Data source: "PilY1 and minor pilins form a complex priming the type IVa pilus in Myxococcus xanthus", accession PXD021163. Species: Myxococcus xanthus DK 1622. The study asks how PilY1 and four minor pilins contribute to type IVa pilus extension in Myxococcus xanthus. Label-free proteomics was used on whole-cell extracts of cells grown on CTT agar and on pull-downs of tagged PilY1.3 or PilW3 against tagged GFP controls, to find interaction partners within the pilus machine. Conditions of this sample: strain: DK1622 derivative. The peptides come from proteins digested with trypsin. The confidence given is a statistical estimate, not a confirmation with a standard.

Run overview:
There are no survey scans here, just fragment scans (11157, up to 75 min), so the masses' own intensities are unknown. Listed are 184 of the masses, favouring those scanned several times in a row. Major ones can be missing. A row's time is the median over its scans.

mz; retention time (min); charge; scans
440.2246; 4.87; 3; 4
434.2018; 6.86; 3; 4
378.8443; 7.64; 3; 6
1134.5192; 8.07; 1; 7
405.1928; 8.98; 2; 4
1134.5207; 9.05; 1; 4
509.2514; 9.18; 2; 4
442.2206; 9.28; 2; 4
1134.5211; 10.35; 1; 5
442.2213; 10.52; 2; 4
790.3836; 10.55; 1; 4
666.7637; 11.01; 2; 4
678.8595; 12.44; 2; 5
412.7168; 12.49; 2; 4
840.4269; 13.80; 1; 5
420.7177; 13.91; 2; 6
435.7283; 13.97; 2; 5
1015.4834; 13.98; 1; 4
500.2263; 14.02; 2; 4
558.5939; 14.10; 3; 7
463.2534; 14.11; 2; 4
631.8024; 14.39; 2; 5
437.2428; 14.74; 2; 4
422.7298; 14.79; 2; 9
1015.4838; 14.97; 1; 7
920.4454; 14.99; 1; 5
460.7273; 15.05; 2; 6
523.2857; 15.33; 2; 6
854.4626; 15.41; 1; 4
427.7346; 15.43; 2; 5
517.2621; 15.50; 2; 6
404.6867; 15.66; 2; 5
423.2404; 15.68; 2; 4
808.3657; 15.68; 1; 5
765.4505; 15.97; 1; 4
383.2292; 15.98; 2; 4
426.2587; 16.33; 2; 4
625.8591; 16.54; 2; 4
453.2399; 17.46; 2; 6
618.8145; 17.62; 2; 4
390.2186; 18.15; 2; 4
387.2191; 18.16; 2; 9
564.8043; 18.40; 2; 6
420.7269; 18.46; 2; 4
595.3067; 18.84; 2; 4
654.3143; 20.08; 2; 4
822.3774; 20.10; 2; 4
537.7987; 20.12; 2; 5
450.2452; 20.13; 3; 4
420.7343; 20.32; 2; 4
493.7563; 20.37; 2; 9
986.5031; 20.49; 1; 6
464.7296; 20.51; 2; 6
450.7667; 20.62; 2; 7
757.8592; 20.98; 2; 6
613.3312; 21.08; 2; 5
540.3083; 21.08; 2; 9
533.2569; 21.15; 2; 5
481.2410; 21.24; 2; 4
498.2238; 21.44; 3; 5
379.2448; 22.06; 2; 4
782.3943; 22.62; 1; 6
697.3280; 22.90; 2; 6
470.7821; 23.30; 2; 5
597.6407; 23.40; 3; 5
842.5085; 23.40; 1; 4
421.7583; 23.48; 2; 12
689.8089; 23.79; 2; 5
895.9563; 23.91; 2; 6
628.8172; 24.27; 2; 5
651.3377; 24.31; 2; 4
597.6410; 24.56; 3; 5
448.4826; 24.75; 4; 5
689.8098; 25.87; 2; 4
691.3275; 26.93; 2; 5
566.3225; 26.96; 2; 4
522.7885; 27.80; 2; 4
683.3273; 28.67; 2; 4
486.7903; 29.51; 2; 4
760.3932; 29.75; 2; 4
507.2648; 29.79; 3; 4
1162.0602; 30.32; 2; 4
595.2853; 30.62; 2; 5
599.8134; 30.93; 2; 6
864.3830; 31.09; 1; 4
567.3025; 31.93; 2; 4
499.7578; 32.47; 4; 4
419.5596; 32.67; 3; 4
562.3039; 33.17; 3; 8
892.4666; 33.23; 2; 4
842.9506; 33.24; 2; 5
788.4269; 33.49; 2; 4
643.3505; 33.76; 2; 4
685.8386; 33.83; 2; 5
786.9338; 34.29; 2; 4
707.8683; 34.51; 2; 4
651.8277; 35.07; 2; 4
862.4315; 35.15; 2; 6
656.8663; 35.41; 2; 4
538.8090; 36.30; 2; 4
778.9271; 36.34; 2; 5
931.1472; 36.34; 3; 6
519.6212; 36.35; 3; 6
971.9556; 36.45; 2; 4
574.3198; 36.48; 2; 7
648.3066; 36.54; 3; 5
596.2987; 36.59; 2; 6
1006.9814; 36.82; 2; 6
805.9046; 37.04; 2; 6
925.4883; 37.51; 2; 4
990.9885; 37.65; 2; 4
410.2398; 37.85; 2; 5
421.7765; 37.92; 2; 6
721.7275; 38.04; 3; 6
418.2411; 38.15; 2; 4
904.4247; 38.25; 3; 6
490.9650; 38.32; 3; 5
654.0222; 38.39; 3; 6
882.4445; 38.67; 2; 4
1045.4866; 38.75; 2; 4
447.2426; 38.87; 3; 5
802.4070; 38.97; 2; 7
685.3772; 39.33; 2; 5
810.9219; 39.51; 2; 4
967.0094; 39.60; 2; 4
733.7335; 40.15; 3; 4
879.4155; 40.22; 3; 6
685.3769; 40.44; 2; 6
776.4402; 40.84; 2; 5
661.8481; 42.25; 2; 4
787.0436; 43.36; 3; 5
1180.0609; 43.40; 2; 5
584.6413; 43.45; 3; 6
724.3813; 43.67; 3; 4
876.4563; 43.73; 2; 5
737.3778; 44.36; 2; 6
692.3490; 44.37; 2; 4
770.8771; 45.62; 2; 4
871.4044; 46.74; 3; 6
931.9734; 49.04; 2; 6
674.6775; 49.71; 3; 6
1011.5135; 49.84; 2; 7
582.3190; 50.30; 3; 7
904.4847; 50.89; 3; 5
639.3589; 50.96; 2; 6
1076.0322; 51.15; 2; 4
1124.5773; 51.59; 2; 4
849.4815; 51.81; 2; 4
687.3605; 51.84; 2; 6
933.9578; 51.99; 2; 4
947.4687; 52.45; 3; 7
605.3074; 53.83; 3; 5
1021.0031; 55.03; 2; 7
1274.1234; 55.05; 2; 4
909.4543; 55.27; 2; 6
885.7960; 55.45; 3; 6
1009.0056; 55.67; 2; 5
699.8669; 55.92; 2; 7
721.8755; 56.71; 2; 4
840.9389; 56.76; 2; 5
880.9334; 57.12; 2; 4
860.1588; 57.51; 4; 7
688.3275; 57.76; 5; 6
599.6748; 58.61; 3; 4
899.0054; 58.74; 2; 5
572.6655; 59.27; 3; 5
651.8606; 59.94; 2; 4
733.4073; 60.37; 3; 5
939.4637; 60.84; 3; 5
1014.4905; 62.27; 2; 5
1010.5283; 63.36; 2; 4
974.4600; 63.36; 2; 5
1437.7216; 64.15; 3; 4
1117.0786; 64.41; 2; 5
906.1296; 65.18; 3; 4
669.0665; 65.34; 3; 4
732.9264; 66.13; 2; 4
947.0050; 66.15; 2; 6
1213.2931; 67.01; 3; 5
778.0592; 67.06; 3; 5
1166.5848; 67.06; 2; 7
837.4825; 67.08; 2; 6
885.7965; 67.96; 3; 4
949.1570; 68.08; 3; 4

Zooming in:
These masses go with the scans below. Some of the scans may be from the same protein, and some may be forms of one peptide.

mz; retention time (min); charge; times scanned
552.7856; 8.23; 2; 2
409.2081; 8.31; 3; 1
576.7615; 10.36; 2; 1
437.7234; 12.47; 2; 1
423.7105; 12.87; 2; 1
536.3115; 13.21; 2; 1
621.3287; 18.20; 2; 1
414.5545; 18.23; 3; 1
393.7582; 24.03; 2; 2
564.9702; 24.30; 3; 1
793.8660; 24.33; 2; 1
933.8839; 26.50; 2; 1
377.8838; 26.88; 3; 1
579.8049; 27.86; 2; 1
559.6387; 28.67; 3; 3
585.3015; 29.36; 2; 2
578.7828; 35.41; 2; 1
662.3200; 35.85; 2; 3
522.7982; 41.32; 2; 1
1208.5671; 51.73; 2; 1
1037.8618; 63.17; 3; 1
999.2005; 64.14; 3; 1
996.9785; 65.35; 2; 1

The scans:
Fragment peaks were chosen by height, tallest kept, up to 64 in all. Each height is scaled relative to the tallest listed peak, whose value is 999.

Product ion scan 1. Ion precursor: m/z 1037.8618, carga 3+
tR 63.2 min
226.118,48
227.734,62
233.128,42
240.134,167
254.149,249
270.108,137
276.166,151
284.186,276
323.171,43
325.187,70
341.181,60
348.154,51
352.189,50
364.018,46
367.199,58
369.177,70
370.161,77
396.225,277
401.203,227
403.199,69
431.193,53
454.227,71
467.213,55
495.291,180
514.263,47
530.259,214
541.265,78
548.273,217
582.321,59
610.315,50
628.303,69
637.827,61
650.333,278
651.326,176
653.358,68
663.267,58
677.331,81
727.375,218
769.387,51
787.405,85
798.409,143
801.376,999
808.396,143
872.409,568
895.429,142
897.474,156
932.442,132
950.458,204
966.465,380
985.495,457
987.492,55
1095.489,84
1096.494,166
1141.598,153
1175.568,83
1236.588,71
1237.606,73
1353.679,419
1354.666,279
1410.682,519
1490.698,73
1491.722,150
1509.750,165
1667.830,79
Proposed peptide: ATVEFPAAYPGAVAVSAVGPDGVLAPYSSYGK (prob. 0.99)
Source protein: Peptidase, S8A (Subtilisin) subfamily (MXAN_3285, Q1D789)
Fragment matches: y7 801.376; y8 872.409; y14 1410.682; y9 985.495; y13 1353.679; internal-PGAVA 396.225; b3-H2O 254.149; b4 401.203; b5 548.273; b5-H2O 530.259; b9 950.458; internal-PGAVAV 495.291; internal-PAA 240.134; y15 1509.750; y11 1141.598; y15-H2O 1491.722; internal-GPD 270.108; b9-H2O 932.442; b8 787.405; b12 1175.568; y13^2 677.331; y17 1667.830; y5 541.265; y4 454.227; internal-VGPD 369.177; internal-PGAV 325.187; internal-PAAY 403.199; y3 367.199; b8-H2O 769.387; internal-PYS 348.154; internal-PGA 226.118

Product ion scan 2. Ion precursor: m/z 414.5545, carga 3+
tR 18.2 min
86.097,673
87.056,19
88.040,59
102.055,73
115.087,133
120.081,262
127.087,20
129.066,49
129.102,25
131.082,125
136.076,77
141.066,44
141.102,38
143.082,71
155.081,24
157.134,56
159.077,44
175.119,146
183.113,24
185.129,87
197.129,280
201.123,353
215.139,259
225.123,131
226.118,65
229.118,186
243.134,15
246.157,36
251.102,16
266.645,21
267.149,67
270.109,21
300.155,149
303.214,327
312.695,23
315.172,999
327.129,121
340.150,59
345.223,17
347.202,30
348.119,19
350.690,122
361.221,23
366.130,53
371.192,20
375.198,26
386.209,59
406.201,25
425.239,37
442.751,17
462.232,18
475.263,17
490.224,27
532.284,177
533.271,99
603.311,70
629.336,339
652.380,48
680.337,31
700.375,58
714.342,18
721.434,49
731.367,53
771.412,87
Proposed peptide: ELDIAAPGGDKR (prob. 0.99)
Source protein: Peptidase, S8A (Subtilisin) subfamily (MXAN_3285, Q1D789)
Fragment matches: y6^2 315.172; imm. L/I 86.097; internal-LD-CO 201.123; y6 629.336; y2 303.214; a2 215.139; internal-LD 229.118; y5 532.284; internal-DIA 300.155; y1 175.119; internal-AA-CO 115.087; b2-H2O 225.123; y7^2 350.690; internal-PGGD 327.129; y8 771.412; internal-IA 185.129; a1 102.055; internal-AA 143.082; internal-APG 226.118; b3-H2O 340.150; imm. D 88.040; y8^2 386.209; y7 700.375; internal-IA-CO 157.134; internal-PG 155.081; y5^2 266.645; internal-DIAA 371.192; internal-PG-CO 127.087; y4 475.263; y9^2 442.751; b2 243.134

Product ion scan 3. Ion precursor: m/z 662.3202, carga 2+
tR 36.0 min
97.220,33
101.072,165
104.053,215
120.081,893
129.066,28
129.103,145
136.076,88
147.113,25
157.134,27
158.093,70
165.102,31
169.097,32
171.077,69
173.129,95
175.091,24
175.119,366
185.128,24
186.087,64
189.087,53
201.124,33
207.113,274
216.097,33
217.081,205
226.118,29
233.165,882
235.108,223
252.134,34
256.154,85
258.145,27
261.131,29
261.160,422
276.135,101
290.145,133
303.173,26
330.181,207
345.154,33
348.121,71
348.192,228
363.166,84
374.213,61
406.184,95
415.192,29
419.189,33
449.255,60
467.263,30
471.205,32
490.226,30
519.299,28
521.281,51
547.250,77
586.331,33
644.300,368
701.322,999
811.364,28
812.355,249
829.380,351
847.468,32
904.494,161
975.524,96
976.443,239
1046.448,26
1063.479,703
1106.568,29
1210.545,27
Proposed peptide: LFSFQGPGAEDR (prob. 0.99)
Source protein: Lipoprotein (MXAN_1063, Q1DDE9)
Fragment matches: y7 701.322; imm. F 120.081; a2 233.165; y10 1063.479; b2 261.160; y6 644.300; y1 175.119; y8 829.380; internal-FS-CO 207.113; y8-NH3 812.355; y9 976.443; b3 348.192; internal-FS 235.108; b3-H2O 330.181; imm. Q 101.072; y2 290.145; internal-FQ 276.135; y8-H2O^2 406.184; internal-SFQ 363.166; y5 547.250; y1-NH3 158.093; internal-QG 186.087; internal-SFQ-H2O 345.154; y3 419.189; y4 490.226; y8^2 415.192; internal-PGA 226.118; y8-H2O 811.364; internal-GA 129.066; y11 1210.545; y10-NH3 1046.448

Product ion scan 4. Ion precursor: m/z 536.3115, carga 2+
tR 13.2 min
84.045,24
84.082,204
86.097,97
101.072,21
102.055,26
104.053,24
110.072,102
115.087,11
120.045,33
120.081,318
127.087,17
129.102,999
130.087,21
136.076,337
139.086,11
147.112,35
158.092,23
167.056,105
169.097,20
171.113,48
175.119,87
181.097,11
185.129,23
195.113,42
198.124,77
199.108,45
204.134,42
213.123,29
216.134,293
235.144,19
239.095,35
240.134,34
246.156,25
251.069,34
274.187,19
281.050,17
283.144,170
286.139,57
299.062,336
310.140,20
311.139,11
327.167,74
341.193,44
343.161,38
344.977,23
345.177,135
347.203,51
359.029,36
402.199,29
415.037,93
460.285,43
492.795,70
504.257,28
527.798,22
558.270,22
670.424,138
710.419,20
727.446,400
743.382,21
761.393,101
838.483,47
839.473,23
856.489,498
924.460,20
Proposed peptide: SKEGPLLTAR (prob. 0.99)
Source protein: HTH HARE-type domain-containing protein (MXAN_4155, Q1D4U3)
Fragment matches: y8 856.489; y7 727.446; b2 216.134; imm. K-NH3 84.082; y6 670.424; b3 345.177; imm. L/I 86.097; y1 175.119; b2-H2O 198.124; b3-H2O 327.167; y9^2 492.795; y3 347.203; y8-H2O 838.483; b2-NH3 199.108; y4 460.285; b4 402.199; imm. E 102.055; y2 246.156; imm. E-H2O 84.045; y1-NH3 158.092; precursor-NH3^2 527.798; y7-NH3 710.419

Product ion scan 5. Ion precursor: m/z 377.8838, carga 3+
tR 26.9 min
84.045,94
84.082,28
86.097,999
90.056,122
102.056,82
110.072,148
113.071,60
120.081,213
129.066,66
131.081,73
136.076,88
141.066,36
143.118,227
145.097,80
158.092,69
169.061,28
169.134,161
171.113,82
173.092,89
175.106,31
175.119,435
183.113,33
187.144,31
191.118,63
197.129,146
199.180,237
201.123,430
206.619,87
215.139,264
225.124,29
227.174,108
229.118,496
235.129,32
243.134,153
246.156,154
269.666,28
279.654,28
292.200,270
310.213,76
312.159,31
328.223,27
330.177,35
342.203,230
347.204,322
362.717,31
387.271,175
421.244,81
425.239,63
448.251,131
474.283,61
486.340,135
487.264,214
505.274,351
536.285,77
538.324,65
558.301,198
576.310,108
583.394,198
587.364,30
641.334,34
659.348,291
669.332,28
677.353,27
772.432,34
Proposed peptide: VELLTAGTTAR (prob. 0.99)
Source protein: Lipoprotein (MXAN_6720, Q1CXN6)
Fragment matches: imm. L/I 86.097; b2 229.118; y1 175.119; a2 201.123; y5 505.274; y3 347.204; y7-H2O 659.348; internal-LT 215.139; internal-LL-CO 199.180; b3 342.203; y5-H2O 487.264; y6-H2O 558.301; y2 246.156; internal-EL 243.134; internal-LT-H2O 197.129; y4 448.251; internal-LL 227.174; y6 576.310; imm. E-H2O 84.045; internal-TA 173.092; imm. E 102.056; internal-TA-CO 145.097; internal-LLT-H2O 310.213; y1-NH3 158.092; internal-AG 129.066; b5-H2O 538.324; y3-NH3 330.177; y8-H2O 772.432; internal-LT-CO 187.144; internal-EL-H2O 225.124; y6-H2O^2 279.654; internal-LLT 328.223; y7 677.353

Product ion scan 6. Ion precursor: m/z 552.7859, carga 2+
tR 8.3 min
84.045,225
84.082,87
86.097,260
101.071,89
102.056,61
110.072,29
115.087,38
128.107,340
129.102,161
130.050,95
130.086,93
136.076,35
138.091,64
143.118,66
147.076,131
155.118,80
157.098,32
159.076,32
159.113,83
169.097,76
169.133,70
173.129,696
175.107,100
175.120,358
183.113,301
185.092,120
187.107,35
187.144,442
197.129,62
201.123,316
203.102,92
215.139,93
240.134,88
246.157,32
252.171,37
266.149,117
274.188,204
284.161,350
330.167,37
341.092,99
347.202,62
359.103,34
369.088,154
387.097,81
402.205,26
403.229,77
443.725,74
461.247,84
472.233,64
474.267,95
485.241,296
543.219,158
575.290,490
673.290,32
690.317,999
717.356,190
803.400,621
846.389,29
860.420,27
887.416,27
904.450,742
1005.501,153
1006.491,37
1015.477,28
Proposed peptide: VTTLDNNTAR (prob. 0.99)
Source protein: Type IV pilus secretin PilQ (pilQ, Q1D0B4)
Fragment matches: y6 690.317; y8 904.450; a2 173.129; y7 803.400; y5 575.290; internal-TL-CO 187.144; y1 175.120; b3-H2O 284.161; b2 201.123; b2-H2O 183.113; imm. L/I 86.097; y9 1005.501; internal-TT-H2O 185.092; internal-TT-CO 175.107; internal-TL 215.139; internal-TT 203.102; y4 461.247; y8-H2O^2 443.725; y3 347.202; internal-TL-H2O 197.129; internal-TLD 330.167; y2 246.157; y6-NH3 673.290; y8-NH3 887.416; y7^2 402.205

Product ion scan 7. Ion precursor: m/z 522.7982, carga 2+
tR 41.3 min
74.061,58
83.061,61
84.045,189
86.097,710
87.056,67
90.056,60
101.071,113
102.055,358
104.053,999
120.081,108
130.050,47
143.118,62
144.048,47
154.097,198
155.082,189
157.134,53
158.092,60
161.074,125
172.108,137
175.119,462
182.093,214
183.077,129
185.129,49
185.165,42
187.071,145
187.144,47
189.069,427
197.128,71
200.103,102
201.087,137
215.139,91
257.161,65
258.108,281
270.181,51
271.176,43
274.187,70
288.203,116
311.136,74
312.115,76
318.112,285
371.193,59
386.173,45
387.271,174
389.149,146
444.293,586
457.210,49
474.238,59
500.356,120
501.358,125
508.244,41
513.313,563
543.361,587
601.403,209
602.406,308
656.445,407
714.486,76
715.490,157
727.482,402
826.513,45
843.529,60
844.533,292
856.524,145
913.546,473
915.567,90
Proposed peptide: MGEALVGLVR (prob. 0.99)
Source protein: Uncharacterized protein (MXAN_5488, Q1D142)
Fragment matches: imm. M 104.053; imm. L/I 86.097; y5 543.361; y4 444.293; y9 913.546; y1 175.119; b2 189.069; y6 656.445; y7 727.482; imm. E 102.055; b3 318.112; internal-GEA 258.108; imm. E-H2O 84.045; y3 387.271; b4 389.149; y8 856.524; internal-GE 187.071; internal-EA 201.087; internal-EA-H2O 183.077; a2 161.074; y2 274.187; y2-NH3 257.161; y1-NH3 158.092; internal-GEAL 371.193; internal-AL-CO 157.134; internal-LVG 270.181; internal-AL 185.129
Apparently also in the isolation window: QAELTLVLR, 2+, precursor 521.82. Ions: b2 200.103; y2 288.203; y4 500.356; y5 601.403; y6 714.486; y7 843.529

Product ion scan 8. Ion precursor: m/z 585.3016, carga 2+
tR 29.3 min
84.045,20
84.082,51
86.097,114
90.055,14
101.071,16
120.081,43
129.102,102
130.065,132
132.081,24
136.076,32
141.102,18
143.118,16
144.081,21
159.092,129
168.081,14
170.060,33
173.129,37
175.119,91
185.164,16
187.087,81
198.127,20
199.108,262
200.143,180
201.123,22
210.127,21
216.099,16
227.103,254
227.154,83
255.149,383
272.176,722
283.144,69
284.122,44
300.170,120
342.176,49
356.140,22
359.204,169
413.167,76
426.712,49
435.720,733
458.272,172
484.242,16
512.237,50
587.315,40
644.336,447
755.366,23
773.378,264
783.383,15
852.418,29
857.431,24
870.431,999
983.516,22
Proposed peptide: WLPEGEVPSR (prob. 0.99)
Source protein: Lipoprotein (MXAN_1063, Q1DDE9)
Fragment matches: y8 870.431; y8^2 435.720; a2 272.176; y6 644.336; y7 773.378; internal-PE-CO 199.108; internal-PE 227.103; y4 458.272; y3 359.204; imm. W 159.092; b2 300.170; imm. L/I 86.097; y1 175.119; internal-PEGE 413.167; internal-PEGEV 512.237; y3-NH3 342.176; y8-H2O^2 426.712; internal-PEG 284.122; y5 587.315; y8-H2O 852.418; y7-H2O 755.366; y9 983.516; imm. E-H2O 84.045

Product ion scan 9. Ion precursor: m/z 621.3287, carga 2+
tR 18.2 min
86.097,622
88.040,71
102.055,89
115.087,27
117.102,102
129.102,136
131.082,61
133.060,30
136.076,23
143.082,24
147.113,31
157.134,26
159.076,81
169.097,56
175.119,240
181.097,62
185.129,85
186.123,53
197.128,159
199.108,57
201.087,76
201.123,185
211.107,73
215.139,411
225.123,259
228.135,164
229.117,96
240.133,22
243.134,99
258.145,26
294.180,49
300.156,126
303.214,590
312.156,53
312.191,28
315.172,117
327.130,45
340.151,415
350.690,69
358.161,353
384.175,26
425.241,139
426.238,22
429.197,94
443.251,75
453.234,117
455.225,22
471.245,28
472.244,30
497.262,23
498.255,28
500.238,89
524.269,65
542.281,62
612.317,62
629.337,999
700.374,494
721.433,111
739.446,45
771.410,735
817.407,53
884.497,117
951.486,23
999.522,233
Same neutral mass as scan 2, at another charge and at about the same time. The peaks in common include scan 2's b2, y1, y2, y6, y6^2, y7, y7^2 and y8.
Proposed peptide: ELDIAAPGGDKR (prob. 0.99)
Source protein: Peptidase, S8A (Subtilisin) subfamily (MXAN_3285, Q1D789)
Fragment matches: y6 629.337; y8 771.410; imm. L/I 86.097; y2 303.214; y7 700.374; b3-H2O 340.151; a2 215.139; b3 358.161; b2-H2O 225.123; y1 175.119; y10 999.522; internal-LD-CO 201.123; internal-DIA 300.156; y9 884.497; b4-H2O 453.234; y6^2 315.172; b2 243.134; internal-LD 229.117; a1 102.055; internal-IA 185.129; a4 443.251; imm. D 88.040; y7^2 350.690; b5-H2O 524.269; b5 542.281; precursor-H2O^2 612.317; internal-AP 169.097; internal-PGGD 327.130; b4 471.245; internal-AA-CO 115.087; internal-IA-CO 157.134; internal-AA 143.082; internal-AAP 240.133; internal-PGGDK 455.225

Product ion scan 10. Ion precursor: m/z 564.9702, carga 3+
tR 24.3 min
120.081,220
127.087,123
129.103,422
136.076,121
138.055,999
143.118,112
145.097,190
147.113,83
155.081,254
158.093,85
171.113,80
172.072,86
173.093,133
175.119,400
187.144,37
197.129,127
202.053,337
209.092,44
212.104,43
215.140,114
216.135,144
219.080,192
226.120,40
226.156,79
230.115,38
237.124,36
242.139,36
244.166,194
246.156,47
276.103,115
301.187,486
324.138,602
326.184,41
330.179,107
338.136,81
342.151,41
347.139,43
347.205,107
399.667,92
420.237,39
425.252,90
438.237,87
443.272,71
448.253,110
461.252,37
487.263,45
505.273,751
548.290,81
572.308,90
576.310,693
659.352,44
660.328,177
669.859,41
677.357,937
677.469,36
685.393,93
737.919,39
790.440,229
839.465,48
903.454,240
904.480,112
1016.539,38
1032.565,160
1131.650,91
Relative to scan 5, the neutral mass is about 561.26 Da heavier. Recurring here: that scan's y1, y2, y3, y4, y5, y6 and y7. Shifted by that mass: that scan's b3 to 903.454 (b9 here).
Proposed peptide: AM(+15.99)GASKVELLTAGTTAR (prob. 0.99)
Source protein: Lipoprotein (MXAN_6720, Q1CXN6)
Fragment matches: y7 677.357; y5 505.273; y6 576.310; y1 175.119; b2-CH4SO 155.081; b9 903.454; y8 790.440; b2 219.080; internal-TA-CO 145.097; y7-NH3 660.328; y10 1032.565; internal-SK 216.135; internal-TA 173.093; internal-LT-H2O 197.129; b3 276.103; internal-LT 215.140; y4 448.253; y3 347.205; y3-NH3 330.179; y11 1131.650; y1-NH3 158.093; b9-CH4SO 839.465; y2 246.156; y5-H2O 487.263; y7-H2O 659.352; b3-CH4SO 212.104; b4 347.139; y15^2 737.919; internal-TAG 230.115; b10 1016.539; internal-LT-CO 187.144

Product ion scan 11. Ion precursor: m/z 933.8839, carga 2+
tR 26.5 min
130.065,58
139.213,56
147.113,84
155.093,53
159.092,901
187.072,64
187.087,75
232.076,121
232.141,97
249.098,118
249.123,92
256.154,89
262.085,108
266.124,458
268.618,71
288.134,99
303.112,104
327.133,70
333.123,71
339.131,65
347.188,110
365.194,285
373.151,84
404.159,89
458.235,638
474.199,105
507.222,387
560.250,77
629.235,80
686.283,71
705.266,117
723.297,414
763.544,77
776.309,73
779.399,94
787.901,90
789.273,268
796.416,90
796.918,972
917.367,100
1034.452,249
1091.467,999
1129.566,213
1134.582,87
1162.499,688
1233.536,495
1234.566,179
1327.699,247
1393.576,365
Proposed peptide: ADWTC(+57.02)AAGVPDSEC(+57.02)AEK (prob. 0.99)
Source protein: Uncharacterized protein (MXAN_5488, Q1D142)
Fragment matches: y10 1091.467; imm. W 159.092; y11 1162.499; y12 1233.536; y6 723.297; y4 507.222; y13 1393.576; y9 1034.452; internal-C(+57.02)A 232.076; b6 705.266; y3 347.188; internal-TC(+57.02) 262.085; b4 474.199; internal-C(+57.02)AA 303.112; y8-H2O 917.367; internal-WT 288.134; internal-TC(+57.02)AA 404.159; y1 147.113; b3 373.151; b7 776.309; internal-TC(+57.02)A 333.123; b2 187.072

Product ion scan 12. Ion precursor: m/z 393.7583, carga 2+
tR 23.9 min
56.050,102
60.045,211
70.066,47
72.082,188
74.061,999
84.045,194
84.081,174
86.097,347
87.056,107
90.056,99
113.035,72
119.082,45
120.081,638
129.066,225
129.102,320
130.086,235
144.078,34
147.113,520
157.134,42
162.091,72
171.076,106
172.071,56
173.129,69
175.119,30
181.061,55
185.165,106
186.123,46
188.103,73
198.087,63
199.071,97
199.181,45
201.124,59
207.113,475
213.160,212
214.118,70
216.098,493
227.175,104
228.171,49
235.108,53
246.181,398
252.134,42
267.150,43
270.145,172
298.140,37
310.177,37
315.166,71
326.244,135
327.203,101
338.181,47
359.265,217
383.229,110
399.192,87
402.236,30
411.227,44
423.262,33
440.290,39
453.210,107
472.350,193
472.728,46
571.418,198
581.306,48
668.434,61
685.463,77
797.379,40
Proposed peptide: TNVLIVK (prob. 0.99)
Source protein: Type IV pilus secretin PilQ (pilQ, Q1D0B4)
Fragment matches: a1 74.061; y1 147.113; b2 216.098; y2 246.181; imm. L/I 86.097; y1-H2O 129.102; y1-NH3 130.086; y3 359.265; internal-VL 213.160; y5 571.418; y4 472.350; imm. V 72.082; imm. K-NH3 84.081; internal-VLI 326.244; imm. N 87.056; internal-VL-CO 185.165; internal-LI 227.175; internal-NVL 327.203; b2-NH3 199.071; y6 685.463; a2 188.103; b3 315.166; internal-NV 214.118; b2-H2O 198.087; y6-NH3 668.434; y2-H2O 228.171; internal-NV-CO 186.123; internal-LI-CO 199.181; b4-NH3 411.227; internal-NVLI 440.290; b3-NH3 298.140

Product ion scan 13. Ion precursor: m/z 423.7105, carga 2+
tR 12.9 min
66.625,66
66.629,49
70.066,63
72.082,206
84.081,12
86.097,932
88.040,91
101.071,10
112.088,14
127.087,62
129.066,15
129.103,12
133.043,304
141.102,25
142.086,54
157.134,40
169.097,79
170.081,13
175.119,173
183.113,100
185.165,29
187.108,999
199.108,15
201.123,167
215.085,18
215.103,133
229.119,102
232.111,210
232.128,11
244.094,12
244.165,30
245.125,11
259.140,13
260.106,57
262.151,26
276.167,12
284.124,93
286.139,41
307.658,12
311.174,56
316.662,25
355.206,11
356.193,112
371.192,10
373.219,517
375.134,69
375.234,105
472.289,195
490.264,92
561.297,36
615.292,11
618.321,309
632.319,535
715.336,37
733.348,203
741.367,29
Proposed peptide: DVC(+57.02)VPTR (prob. 0.99)
Source protein: Lipoprotein (MXAN_1063, Q1DDE9)
Fragment matches: a2 187.108; y5 632.319; y3 373.219; imm. C(cam) 133.043; internal-VC(+57.02)-CO 232.111; imm. V 72.082; y4 472.289; y1 175.119; b2 215.103; y3-NH3 356.193; a1 88.040; b3 375.134; imm. P 70.066; internal-VC(+57.02) 260.106; y5^2 316.662; internal-PT 199.108; imm. R-NH3 112.088; y2-NH3 259.140; y5-H2O^2 307.658; y2 276.167; y3-H2O 355.206; y5-NH3 615.292
Apparently also in the isolation window: LDGADLSR, 2+, precursor 423.72. Ions: b2 229.119; y2 262.151; b3 286.139; y3 375.234; y4 490.264; y5 561.297; y6 618.321; y7 733.348

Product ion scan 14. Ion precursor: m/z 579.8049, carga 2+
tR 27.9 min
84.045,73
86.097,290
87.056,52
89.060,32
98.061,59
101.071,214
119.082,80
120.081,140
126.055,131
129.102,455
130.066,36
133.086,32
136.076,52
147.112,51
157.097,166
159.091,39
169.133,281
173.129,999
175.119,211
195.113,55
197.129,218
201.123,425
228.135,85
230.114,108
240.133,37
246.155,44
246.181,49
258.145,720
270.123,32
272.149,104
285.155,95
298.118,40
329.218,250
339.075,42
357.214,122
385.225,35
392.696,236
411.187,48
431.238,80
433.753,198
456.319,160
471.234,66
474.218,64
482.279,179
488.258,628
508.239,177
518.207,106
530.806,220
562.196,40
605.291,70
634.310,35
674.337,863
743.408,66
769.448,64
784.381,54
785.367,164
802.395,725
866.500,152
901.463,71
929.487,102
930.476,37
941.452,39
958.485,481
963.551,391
Proposed peptide: SLGVQWGGQAR (prob. 0.99)
Source protein: Type IV pilus secretin PilQ (pilQ, Q1D0B4)
Fragment matches: a2 173.129; y6 674.337; y7 802.395; b3 258.145; y5 488.258; y9 958.485; internal-GV-CO 129.102; b2 201.123; imm. L/I 86.097; a4 329.218; imm. Q 101.071; y1 175.119; internal-GV 157.097; y7-NH3 785.367; b4 357.214; internal-GVQ 285.155; internal-VQ 228.135; y4 431.238; imm. Q-NH3 84.045; y8 901.463; y5-NH3 471.234; y2 246.155; imm. W 159.091; y9-NH3 941.452; b3-H2O 240.133

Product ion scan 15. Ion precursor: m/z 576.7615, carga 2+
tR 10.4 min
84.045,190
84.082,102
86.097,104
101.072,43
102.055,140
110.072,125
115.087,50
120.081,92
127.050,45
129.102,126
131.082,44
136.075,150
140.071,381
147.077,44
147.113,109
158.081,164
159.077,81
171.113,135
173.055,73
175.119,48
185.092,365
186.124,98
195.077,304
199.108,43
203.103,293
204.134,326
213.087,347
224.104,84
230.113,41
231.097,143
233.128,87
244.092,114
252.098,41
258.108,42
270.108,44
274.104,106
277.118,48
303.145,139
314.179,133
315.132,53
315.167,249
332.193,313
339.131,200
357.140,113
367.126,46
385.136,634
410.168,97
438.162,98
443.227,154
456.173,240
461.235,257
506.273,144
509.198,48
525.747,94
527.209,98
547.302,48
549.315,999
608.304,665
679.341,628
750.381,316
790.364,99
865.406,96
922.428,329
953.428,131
Proposed peptide: ETGDAAFEQGK (prob. 0.99)
Source protein: Uncharacterized protein (MXAN_4024, Q1D570)
Fragment matches: y5 608.304; b4-H2O 385.136; y6 679.341; b2-H2O 213.087; y9 922.428; y2 204.134; y7 750.381; y3 332.193; a2 203.103; y4 461.235; y3-NH3 315.167; b5-H2O 456.173; imm. E-H2O 84.045; y4-H2O 443.227; b2 231.097; a1 102.055; y1-H2O 129.102; internal-GDA 244.092; y1 147.113; internal-TGD 274.104; imm. K-NH3 84.082; y2-H2O 186.124; b6-H2O 527.209; y8 865.406; imm. F 120.081; internal-TG 159.077; internal-GD 173.055; internal-EQG 315.132; internal-FE 277.118; internal-TG-CO 131.082; b3-H2O 270.108; imm. Q 101.072; internal-EQ 258.108; internal-EQ-CO 230.113

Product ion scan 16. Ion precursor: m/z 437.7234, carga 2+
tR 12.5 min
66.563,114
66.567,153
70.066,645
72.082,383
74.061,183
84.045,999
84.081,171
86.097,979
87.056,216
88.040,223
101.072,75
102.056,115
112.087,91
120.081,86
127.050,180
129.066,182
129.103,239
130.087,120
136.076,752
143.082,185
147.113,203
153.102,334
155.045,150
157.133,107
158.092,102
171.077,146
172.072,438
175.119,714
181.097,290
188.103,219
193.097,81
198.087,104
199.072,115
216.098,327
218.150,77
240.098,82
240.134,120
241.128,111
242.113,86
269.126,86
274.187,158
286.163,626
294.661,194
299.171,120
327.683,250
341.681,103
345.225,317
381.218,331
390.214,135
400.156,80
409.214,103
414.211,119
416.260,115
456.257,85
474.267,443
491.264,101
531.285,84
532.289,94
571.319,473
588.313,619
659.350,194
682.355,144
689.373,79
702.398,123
Proposed peptide: NTAPTGWK (prob. 0.99)
Source protein: TadE-like domain-containing protein (MXAN_1146, Q1DD67)
Fragment matches: imm. P 70.066; y5 588.313; b2 216.098; y1-H2O 129.103; a2 188.103; a1 87.056; y1 147.113; y5^2 294.661; y6 659.350; imm. T 74.061; imm. K-NH3 84.081; y3 390.214; y1-NH3 130.087; b2-NH3 199.072; b2-H2O 198.087; y4 491.264; b3-H2O 269.126

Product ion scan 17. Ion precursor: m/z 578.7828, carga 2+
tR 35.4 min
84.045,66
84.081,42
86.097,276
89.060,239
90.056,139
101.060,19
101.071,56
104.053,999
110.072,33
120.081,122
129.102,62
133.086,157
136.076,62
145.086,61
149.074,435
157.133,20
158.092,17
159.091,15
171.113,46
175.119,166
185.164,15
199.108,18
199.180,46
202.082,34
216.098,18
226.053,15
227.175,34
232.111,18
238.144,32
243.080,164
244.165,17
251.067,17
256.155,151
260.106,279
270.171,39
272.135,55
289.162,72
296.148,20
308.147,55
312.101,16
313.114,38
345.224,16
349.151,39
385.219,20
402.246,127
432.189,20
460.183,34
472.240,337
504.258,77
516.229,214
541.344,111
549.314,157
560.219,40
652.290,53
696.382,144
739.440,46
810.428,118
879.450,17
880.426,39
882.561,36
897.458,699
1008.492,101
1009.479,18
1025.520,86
Proposed peptide: MQSNFFLNR (prob. 0.99)
Source protein: TadE-like domain-containing protein (MXAN_1146, Q1DD67)
Fragment matches: imm. M 104.053; y7 897.458; b2 260.106; imm. L/I 86.097; y1 175.119; b2-NH3 243.080; y4 549.314; y5 696.382; y3 402.246; imm. F 120.081; y6 810.428; y8-NH3 1008.492; y8 1025.520; y8-H2O^2 504.258; y2 289.162; imm. Q-NH3 84.045; imm. Q 101.071; y2-NH3 272.135; y7-NH3 880.426; internal-SNF 349.151; internal-SN 202.082; y3-NH3 385.219; internal-QS 216.098; a2 232.111; y1-NH3 158.092; y7-H2O 879.450

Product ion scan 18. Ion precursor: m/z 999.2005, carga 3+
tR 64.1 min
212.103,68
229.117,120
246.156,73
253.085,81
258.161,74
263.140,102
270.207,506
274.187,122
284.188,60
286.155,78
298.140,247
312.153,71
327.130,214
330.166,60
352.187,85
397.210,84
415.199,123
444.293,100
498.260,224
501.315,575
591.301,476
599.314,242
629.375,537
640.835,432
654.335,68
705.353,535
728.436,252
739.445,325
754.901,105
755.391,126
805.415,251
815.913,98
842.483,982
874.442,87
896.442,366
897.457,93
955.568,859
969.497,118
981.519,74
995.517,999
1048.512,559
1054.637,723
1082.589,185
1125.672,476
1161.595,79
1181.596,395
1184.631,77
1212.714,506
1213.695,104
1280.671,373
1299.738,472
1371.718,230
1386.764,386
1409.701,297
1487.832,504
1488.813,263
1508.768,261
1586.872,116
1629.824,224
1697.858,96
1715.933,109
Proposed peptide: LREEAPAEVWVEVTSSSAVLNVQGGLVR (prob. 0.99)
Source protein: Lipoprotein (MXAN_3971, Q1D5C2)
Fragment matches: b9 995.517; y8 842.483; y9 955.568; y10 1054.637; y5 501.315; y6 629.375; b12^2 705.353; y12 1212.714; y15 1487.832; y11 1125.672; b10^2 591.301; y13 1299.738; b11^2 640.835; b10 1181.596; y14 1386.764; b11 1280.671; b8 896.442; b12 1409.701; b13 1508.768; y7 728.436; b14^2 805.415; internal-EAP 298.140; b5 599.314; b9^2 498.260; internal-EVW 415.199; y2 274.187; internal-EV 229.117; y16 1586.872; y17 1715.933; y4 444.293; internal-PAEV 397.210; internal-VW 286.155; internal-VW-CO 258.161; internal-EVT-H2O 312.153; internal-EVT 330.166

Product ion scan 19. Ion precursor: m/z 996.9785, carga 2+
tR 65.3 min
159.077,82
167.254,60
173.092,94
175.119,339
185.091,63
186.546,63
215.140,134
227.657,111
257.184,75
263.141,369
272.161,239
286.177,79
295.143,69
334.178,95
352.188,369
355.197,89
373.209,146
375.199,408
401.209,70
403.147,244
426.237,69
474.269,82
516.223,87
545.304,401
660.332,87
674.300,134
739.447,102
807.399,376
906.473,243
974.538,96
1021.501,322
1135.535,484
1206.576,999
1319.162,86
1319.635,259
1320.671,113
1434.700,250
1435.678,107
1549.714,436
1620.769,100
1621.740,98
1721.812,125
Proposed peptide: SAITADDIANDVFDAVAER (prob. 0.99)
Source protein: Oxidoreductase, short chain dehydrogenase/reductase family (MXAN_5896, Q1CZZ0)
Fragment matches: y11 1206.576; y10 1135.535; y14 1549.714; y3 375.199; y5 545.304; y7 807.399; y1 175.119; y9 1021.501; y13 1434.700; internal-TADD 403.147; y8 906.473; b3 272.161; b4 373.209; b7 674.300; internal-IT 215.140; y16 1721.812; y15 1620.769; internal-TA 173.092; b4-H2O 355.197; y6 660.332; b2 159.077; y4 474.269; internal-AIT 286.177; b5-H2O 426.237

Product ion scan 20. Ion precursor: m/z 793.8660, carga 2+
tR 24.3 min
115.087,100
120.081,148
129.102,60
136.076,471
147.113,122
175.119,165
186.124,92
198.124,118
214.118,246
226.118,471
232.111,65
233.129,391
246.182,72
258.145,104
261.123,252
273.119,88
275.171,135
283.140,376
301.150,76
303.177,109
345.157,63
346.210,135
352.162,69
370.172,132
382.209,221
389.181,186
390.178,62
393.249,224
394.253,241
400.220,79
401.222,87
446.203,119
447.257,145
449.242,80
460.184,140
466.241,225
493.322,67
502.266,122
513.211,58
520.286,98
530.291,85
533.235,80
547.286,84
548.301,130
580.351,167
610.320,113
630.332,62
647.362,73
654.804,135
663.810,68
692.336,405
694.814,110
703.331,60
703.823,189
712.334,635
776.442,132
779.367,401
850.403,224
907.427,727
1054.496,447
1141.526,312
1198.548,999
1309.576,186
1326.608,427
Proposed peptide: YPQGSFGASPEYGAR (prob. 0.99)
Source protein: Uncharacterized protein (MXAN_4293, Q1D4F5)
Fragment matches: y12 1198.548; y9 907.427; y14^2 712.334; imm. Y 136.076; internal-PQ 226.118; y10 1054.496; y13 1326.608; y6 692.336; y7 779.367; a2 233.129; internal-PQG 283.140; y11 1141.526; b2 261.123; y4 466.241; y8 850.403; y14-NH3^2 703.823; b3 389.181; y13-NH3 1309.576; y1 175.119; imm. F 120.081; y13-H2O^2 654.804; internal-PQGS 370.172; b4 446.203; internal-PQ-CO 198.124; y3 303.177; internal-QGS 273.119; b5 533.235; y13^2 663.810; y14-H2O^2 703.331

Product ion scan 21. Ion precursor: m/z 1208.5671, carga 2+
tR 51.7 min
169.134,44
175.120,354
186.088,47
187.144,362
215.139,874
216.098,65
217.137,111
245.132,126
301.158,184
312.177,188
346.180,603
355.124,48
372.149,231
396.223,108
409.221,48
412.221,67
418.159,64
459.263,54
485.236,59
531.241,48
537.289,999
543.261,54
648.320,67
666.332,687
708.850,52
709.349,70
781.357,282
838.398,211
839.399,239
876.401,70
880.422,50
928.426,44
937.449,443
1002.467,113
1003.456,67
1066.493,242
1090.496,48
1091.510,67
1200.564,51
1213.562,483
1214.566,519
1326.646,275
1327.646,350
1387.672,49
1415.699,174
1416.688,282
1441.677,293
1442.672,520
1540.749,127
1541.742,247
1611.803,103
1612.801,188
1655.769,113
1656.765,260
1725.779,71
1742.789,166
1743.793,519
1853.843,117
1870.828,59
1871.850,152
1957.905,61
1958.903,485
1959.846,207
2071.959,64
Proposed peptide: TLMLSQSDVDIFEGVDEPGAHR (prob. 0.90)
Source protein: Lipoprotein (MXAN_1063, Q1DDE9)
Fragment matches: y5 537.289; b2 215.139; y6 666.332; b3 346.180; y11+i 1214.566; b18-H2O 1958.903; y11 1213.562; y9 937.449; a2 187.144; y1 175.120; y12+i 1327.646; y13 1441.677; y7 781.357; y12 1326.646; y10 1066.493; y2 312.177; y16 1742.789; y14 1540.749; internal-LM 245.132; y17-NH3 1853.843; y15 1655.769; internal-LM-CO 217.137; y16-NH3 1725.779; y6-H2O 648.320; internal-SQ 216.098; internal-SQSD 418.159; y18 1957.905; b4 459.263; y8 880.422; b10 1090.496

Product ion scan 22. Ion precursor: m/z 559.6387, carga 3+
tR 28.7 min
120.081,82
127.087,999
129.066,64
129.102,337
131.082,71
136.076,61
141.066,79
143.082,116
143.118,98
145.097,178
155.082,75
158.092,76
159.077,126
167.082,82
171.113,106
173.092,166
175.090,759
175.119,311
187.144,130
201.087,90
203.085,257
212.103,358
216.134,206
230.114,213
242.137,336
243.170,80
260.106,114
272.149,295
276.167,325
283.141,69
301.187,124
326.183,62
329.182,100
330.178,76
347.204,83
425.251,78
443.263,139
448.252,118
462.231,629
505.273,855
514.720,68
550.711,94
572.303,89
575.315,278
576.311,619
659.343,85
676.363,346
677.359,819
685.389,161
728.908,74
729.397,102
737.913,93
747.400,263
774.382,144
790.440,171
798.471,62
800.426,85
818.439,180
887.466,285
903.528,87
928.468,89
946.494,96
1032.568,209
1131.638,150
Compared with scan 10, the neutral mass is about 15.99 Da lighter. Recurring here: that scan's y4, y5, y6, y7, y8, y10, y11 and y15^2. Moved by the same mass: that scan's b2 to 203.085, b3 to 260.106, b9 to 887.466.
Proposed peptide: AMGASKVELLTAGTTAR (prob. 0.99)
Source protein: Lipoprotein (MXAN_6720, Q1CXN6)
Fragment matches: y5 505.273; y7 677.359; a2 175.090; y6 576.311; internal-TAG-H2O 212.103; y1 175.119; b9 887.466; b2 203.085; internal-TAG 230.114; y10 1032.568; internal-SK 216.134; internal-TA-CO 145.097; y8 790.440; internal-TA 173.092; y11 1131.638; b8 774.382; y9-H2O^2 443.263; internal-AS 159.077; y4 448.252; b3 260.106; y15-NH3^2 729.397; y15^2 737.913; y9 903.528; y7-H2O 659.343; y3 347.204; internal-AS-H2O 141.066; y1-NH3 158.092; y3-NH3 330.178; internal-TA-H2O 155.082; y15-H2O^2 728.908; internal-AS-CO 131.082; internal-GA 129.066

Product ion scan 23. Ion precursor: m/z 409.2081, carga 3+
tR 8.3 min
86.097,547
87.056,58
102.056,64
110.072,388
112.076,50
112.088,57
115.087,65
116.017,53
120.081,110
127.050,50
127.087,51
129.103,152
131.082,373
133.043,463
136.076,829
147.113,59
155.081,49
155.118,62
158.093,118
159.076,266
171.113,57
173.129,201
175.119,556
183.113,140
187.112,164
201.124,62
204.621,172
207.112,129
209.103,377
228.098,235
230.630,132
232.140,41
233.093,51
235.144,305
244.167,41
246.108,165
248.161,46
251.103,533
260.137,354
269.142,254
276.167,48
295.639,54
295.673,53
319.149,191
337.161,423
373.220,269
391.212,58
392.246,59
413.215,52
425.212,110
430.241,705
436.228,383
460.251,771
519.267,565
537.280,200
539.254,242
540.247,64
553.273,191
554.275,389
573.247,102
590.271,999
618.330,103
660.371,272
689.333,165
Proposed peptide: HAQVTVC(+57.02)GPTR (prob. 0.99)
Source protein: TadE-like domain-containing protein (MXAN_1146, Q1DD67)
Fragment matches: y5 590.271; y4 430.241; b5-H2O 519.267; y1 175.119; imm. C(cam) 133.043; b3 337.161; imm. H 110.072; b4 436.228; b2 209.103; b5-H2O^2 260.137; y3 373.220; b5^2 269.142; internal-VT-CO 173.129; b5 537.280; b3-H2O 319.149; y6 689.333; y3^2 187.112; internal-VT-H2O 183.113; y4-NH3^2 207.112; y1-NH3 158.093; b6-H2O 618.330; y5-NH3 573.247; internal-VT 201.124; imm. R-NH3 112.088; y5^2 295.639; y4-NH3 413.215; internal-GP-CO 127.087; internal-GP 155.081; y2 276.167

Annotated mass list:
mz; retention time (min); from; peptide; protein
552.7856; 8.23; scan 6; VTTLDNNTAR; pilQ
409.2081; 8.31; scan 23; HAQVTVC(+57.02)GPTR; TadE-like domain-containing protein (Q1DD67)
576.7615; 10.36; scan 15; ETGDAAFEQGK; Uncharacterized protein (Q1D570)
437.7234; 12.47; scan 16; NTAPTGWK; TadE-like domain-containing protein (Q1DD67)
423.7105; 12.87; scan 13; DVC(+57.02)VPTR; Lipoprotein (Q1DDE9)
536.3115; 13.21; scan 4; SKEGPLLTAR; HTH HARE-type domain-containing protein (Q1D4U3)
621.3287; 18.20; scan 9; ELDIAAPGGDKR; Peptidase, S8A (Subtilisin) subfamily (Q1D789)
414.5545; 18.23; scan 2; ELDIAAPGGDKR; Peptidase, S8A (Subtilisin) subfamily (Q1D789)
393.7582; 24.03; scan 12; TNVLIVK; pilQ
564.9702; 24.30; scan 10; AM(+15.99)GASKVELLTAGTTAR; Lipoprotein (Q1CXN6)
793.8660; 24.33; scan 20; YPQGSFGASPEYGAR; Uncharacterized protein (Q1D4F5)
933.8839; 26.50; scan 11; ADWTC(+57.02)AAGVPDSEC(+57.02)AEK; Uncharacterized protein (Q1D142)
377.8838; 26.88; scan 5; VELLTAGTTAR; Lipoprotein (Q1CXN6)
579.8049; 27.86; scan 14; SLGVQWGGQAR; pilQ
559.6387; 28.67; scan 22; AMGASKVELLTAGTTAR; Lipoprotein (Q1CXN6)
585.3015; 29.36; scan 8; WLPEGEVPSR; Lipoprotein (Q1DDE9)
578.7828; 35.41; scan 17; MQSNFFLNR; TadE-like domain-containing protein (Q1DD67)
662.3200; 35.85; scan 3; LFSFQGPGAEDR; Lipoprotein (Q1DDE9)
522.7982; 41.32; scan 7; MGEALVGLVR; Uncharacterized protein (Q1D142)
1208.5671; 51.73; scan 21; TLMLSQSDVDIFEGVDEPGAHR; Lipoprotein (Q1DDE9)
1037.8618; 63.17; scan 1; ATVEFPAAYPGAVAVSAVGPDGVLAPYSSYGK; Peptidase, S8A (Subtilisin) subfamily (Q1D789)
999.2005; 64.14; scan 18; LREEAPAEVWVEVTSSSAVLNVQGGLVR; Lipoprotein (Q1D5C2)
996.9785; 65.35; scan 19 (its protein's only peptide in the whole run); SAITADDIANDVFDAVAER; Oxidoreductase, short chain dehydrogenase/reductase family (Q1CZZ0) (rests on one peptide)

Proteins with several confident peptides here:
- Scans 1, 2 and 9: 2 peptides of Peptidase, S8A (Subtilisin) subfamily (MXAN_3285, Q1D789). These scans cover residues 293-336 of its 597 residues.
- Scans 3, 8, 13 and 21: 4 peptides of Lipoprotein (MXAN_1063, Q1DDE9). These scans cover residues 53-74, 118-124, 165-176 and 187-196 of its 270 residues.
- Scans 5, 10 and 22: 2 peptides of Lipoprotein (MXAN_6720, Q1CXN6). These scans cover residues 75-91 of its 115 residues.
- Scans 6, 12 and 14: 3 peptides of Type IV pilus secretin PilQ (pilQ, Q1D0B4). These scans cover residues 610-616, 655-665 and 751-760 of its 901 residues.
- Scans 7 and 11: 2 peptides of Uncharacterized protein (MXAN_5488, Q1D142). These scans cover residues 140-156 and 546-555 of its 568 residues.
- Scans 16, 17 and 23: 3 peptides of TadE-like domain-containing protein (MXAN_1146, Q1DD67). These scans cover residues 115-125, 142-149 and 232-240 of its 260 residues.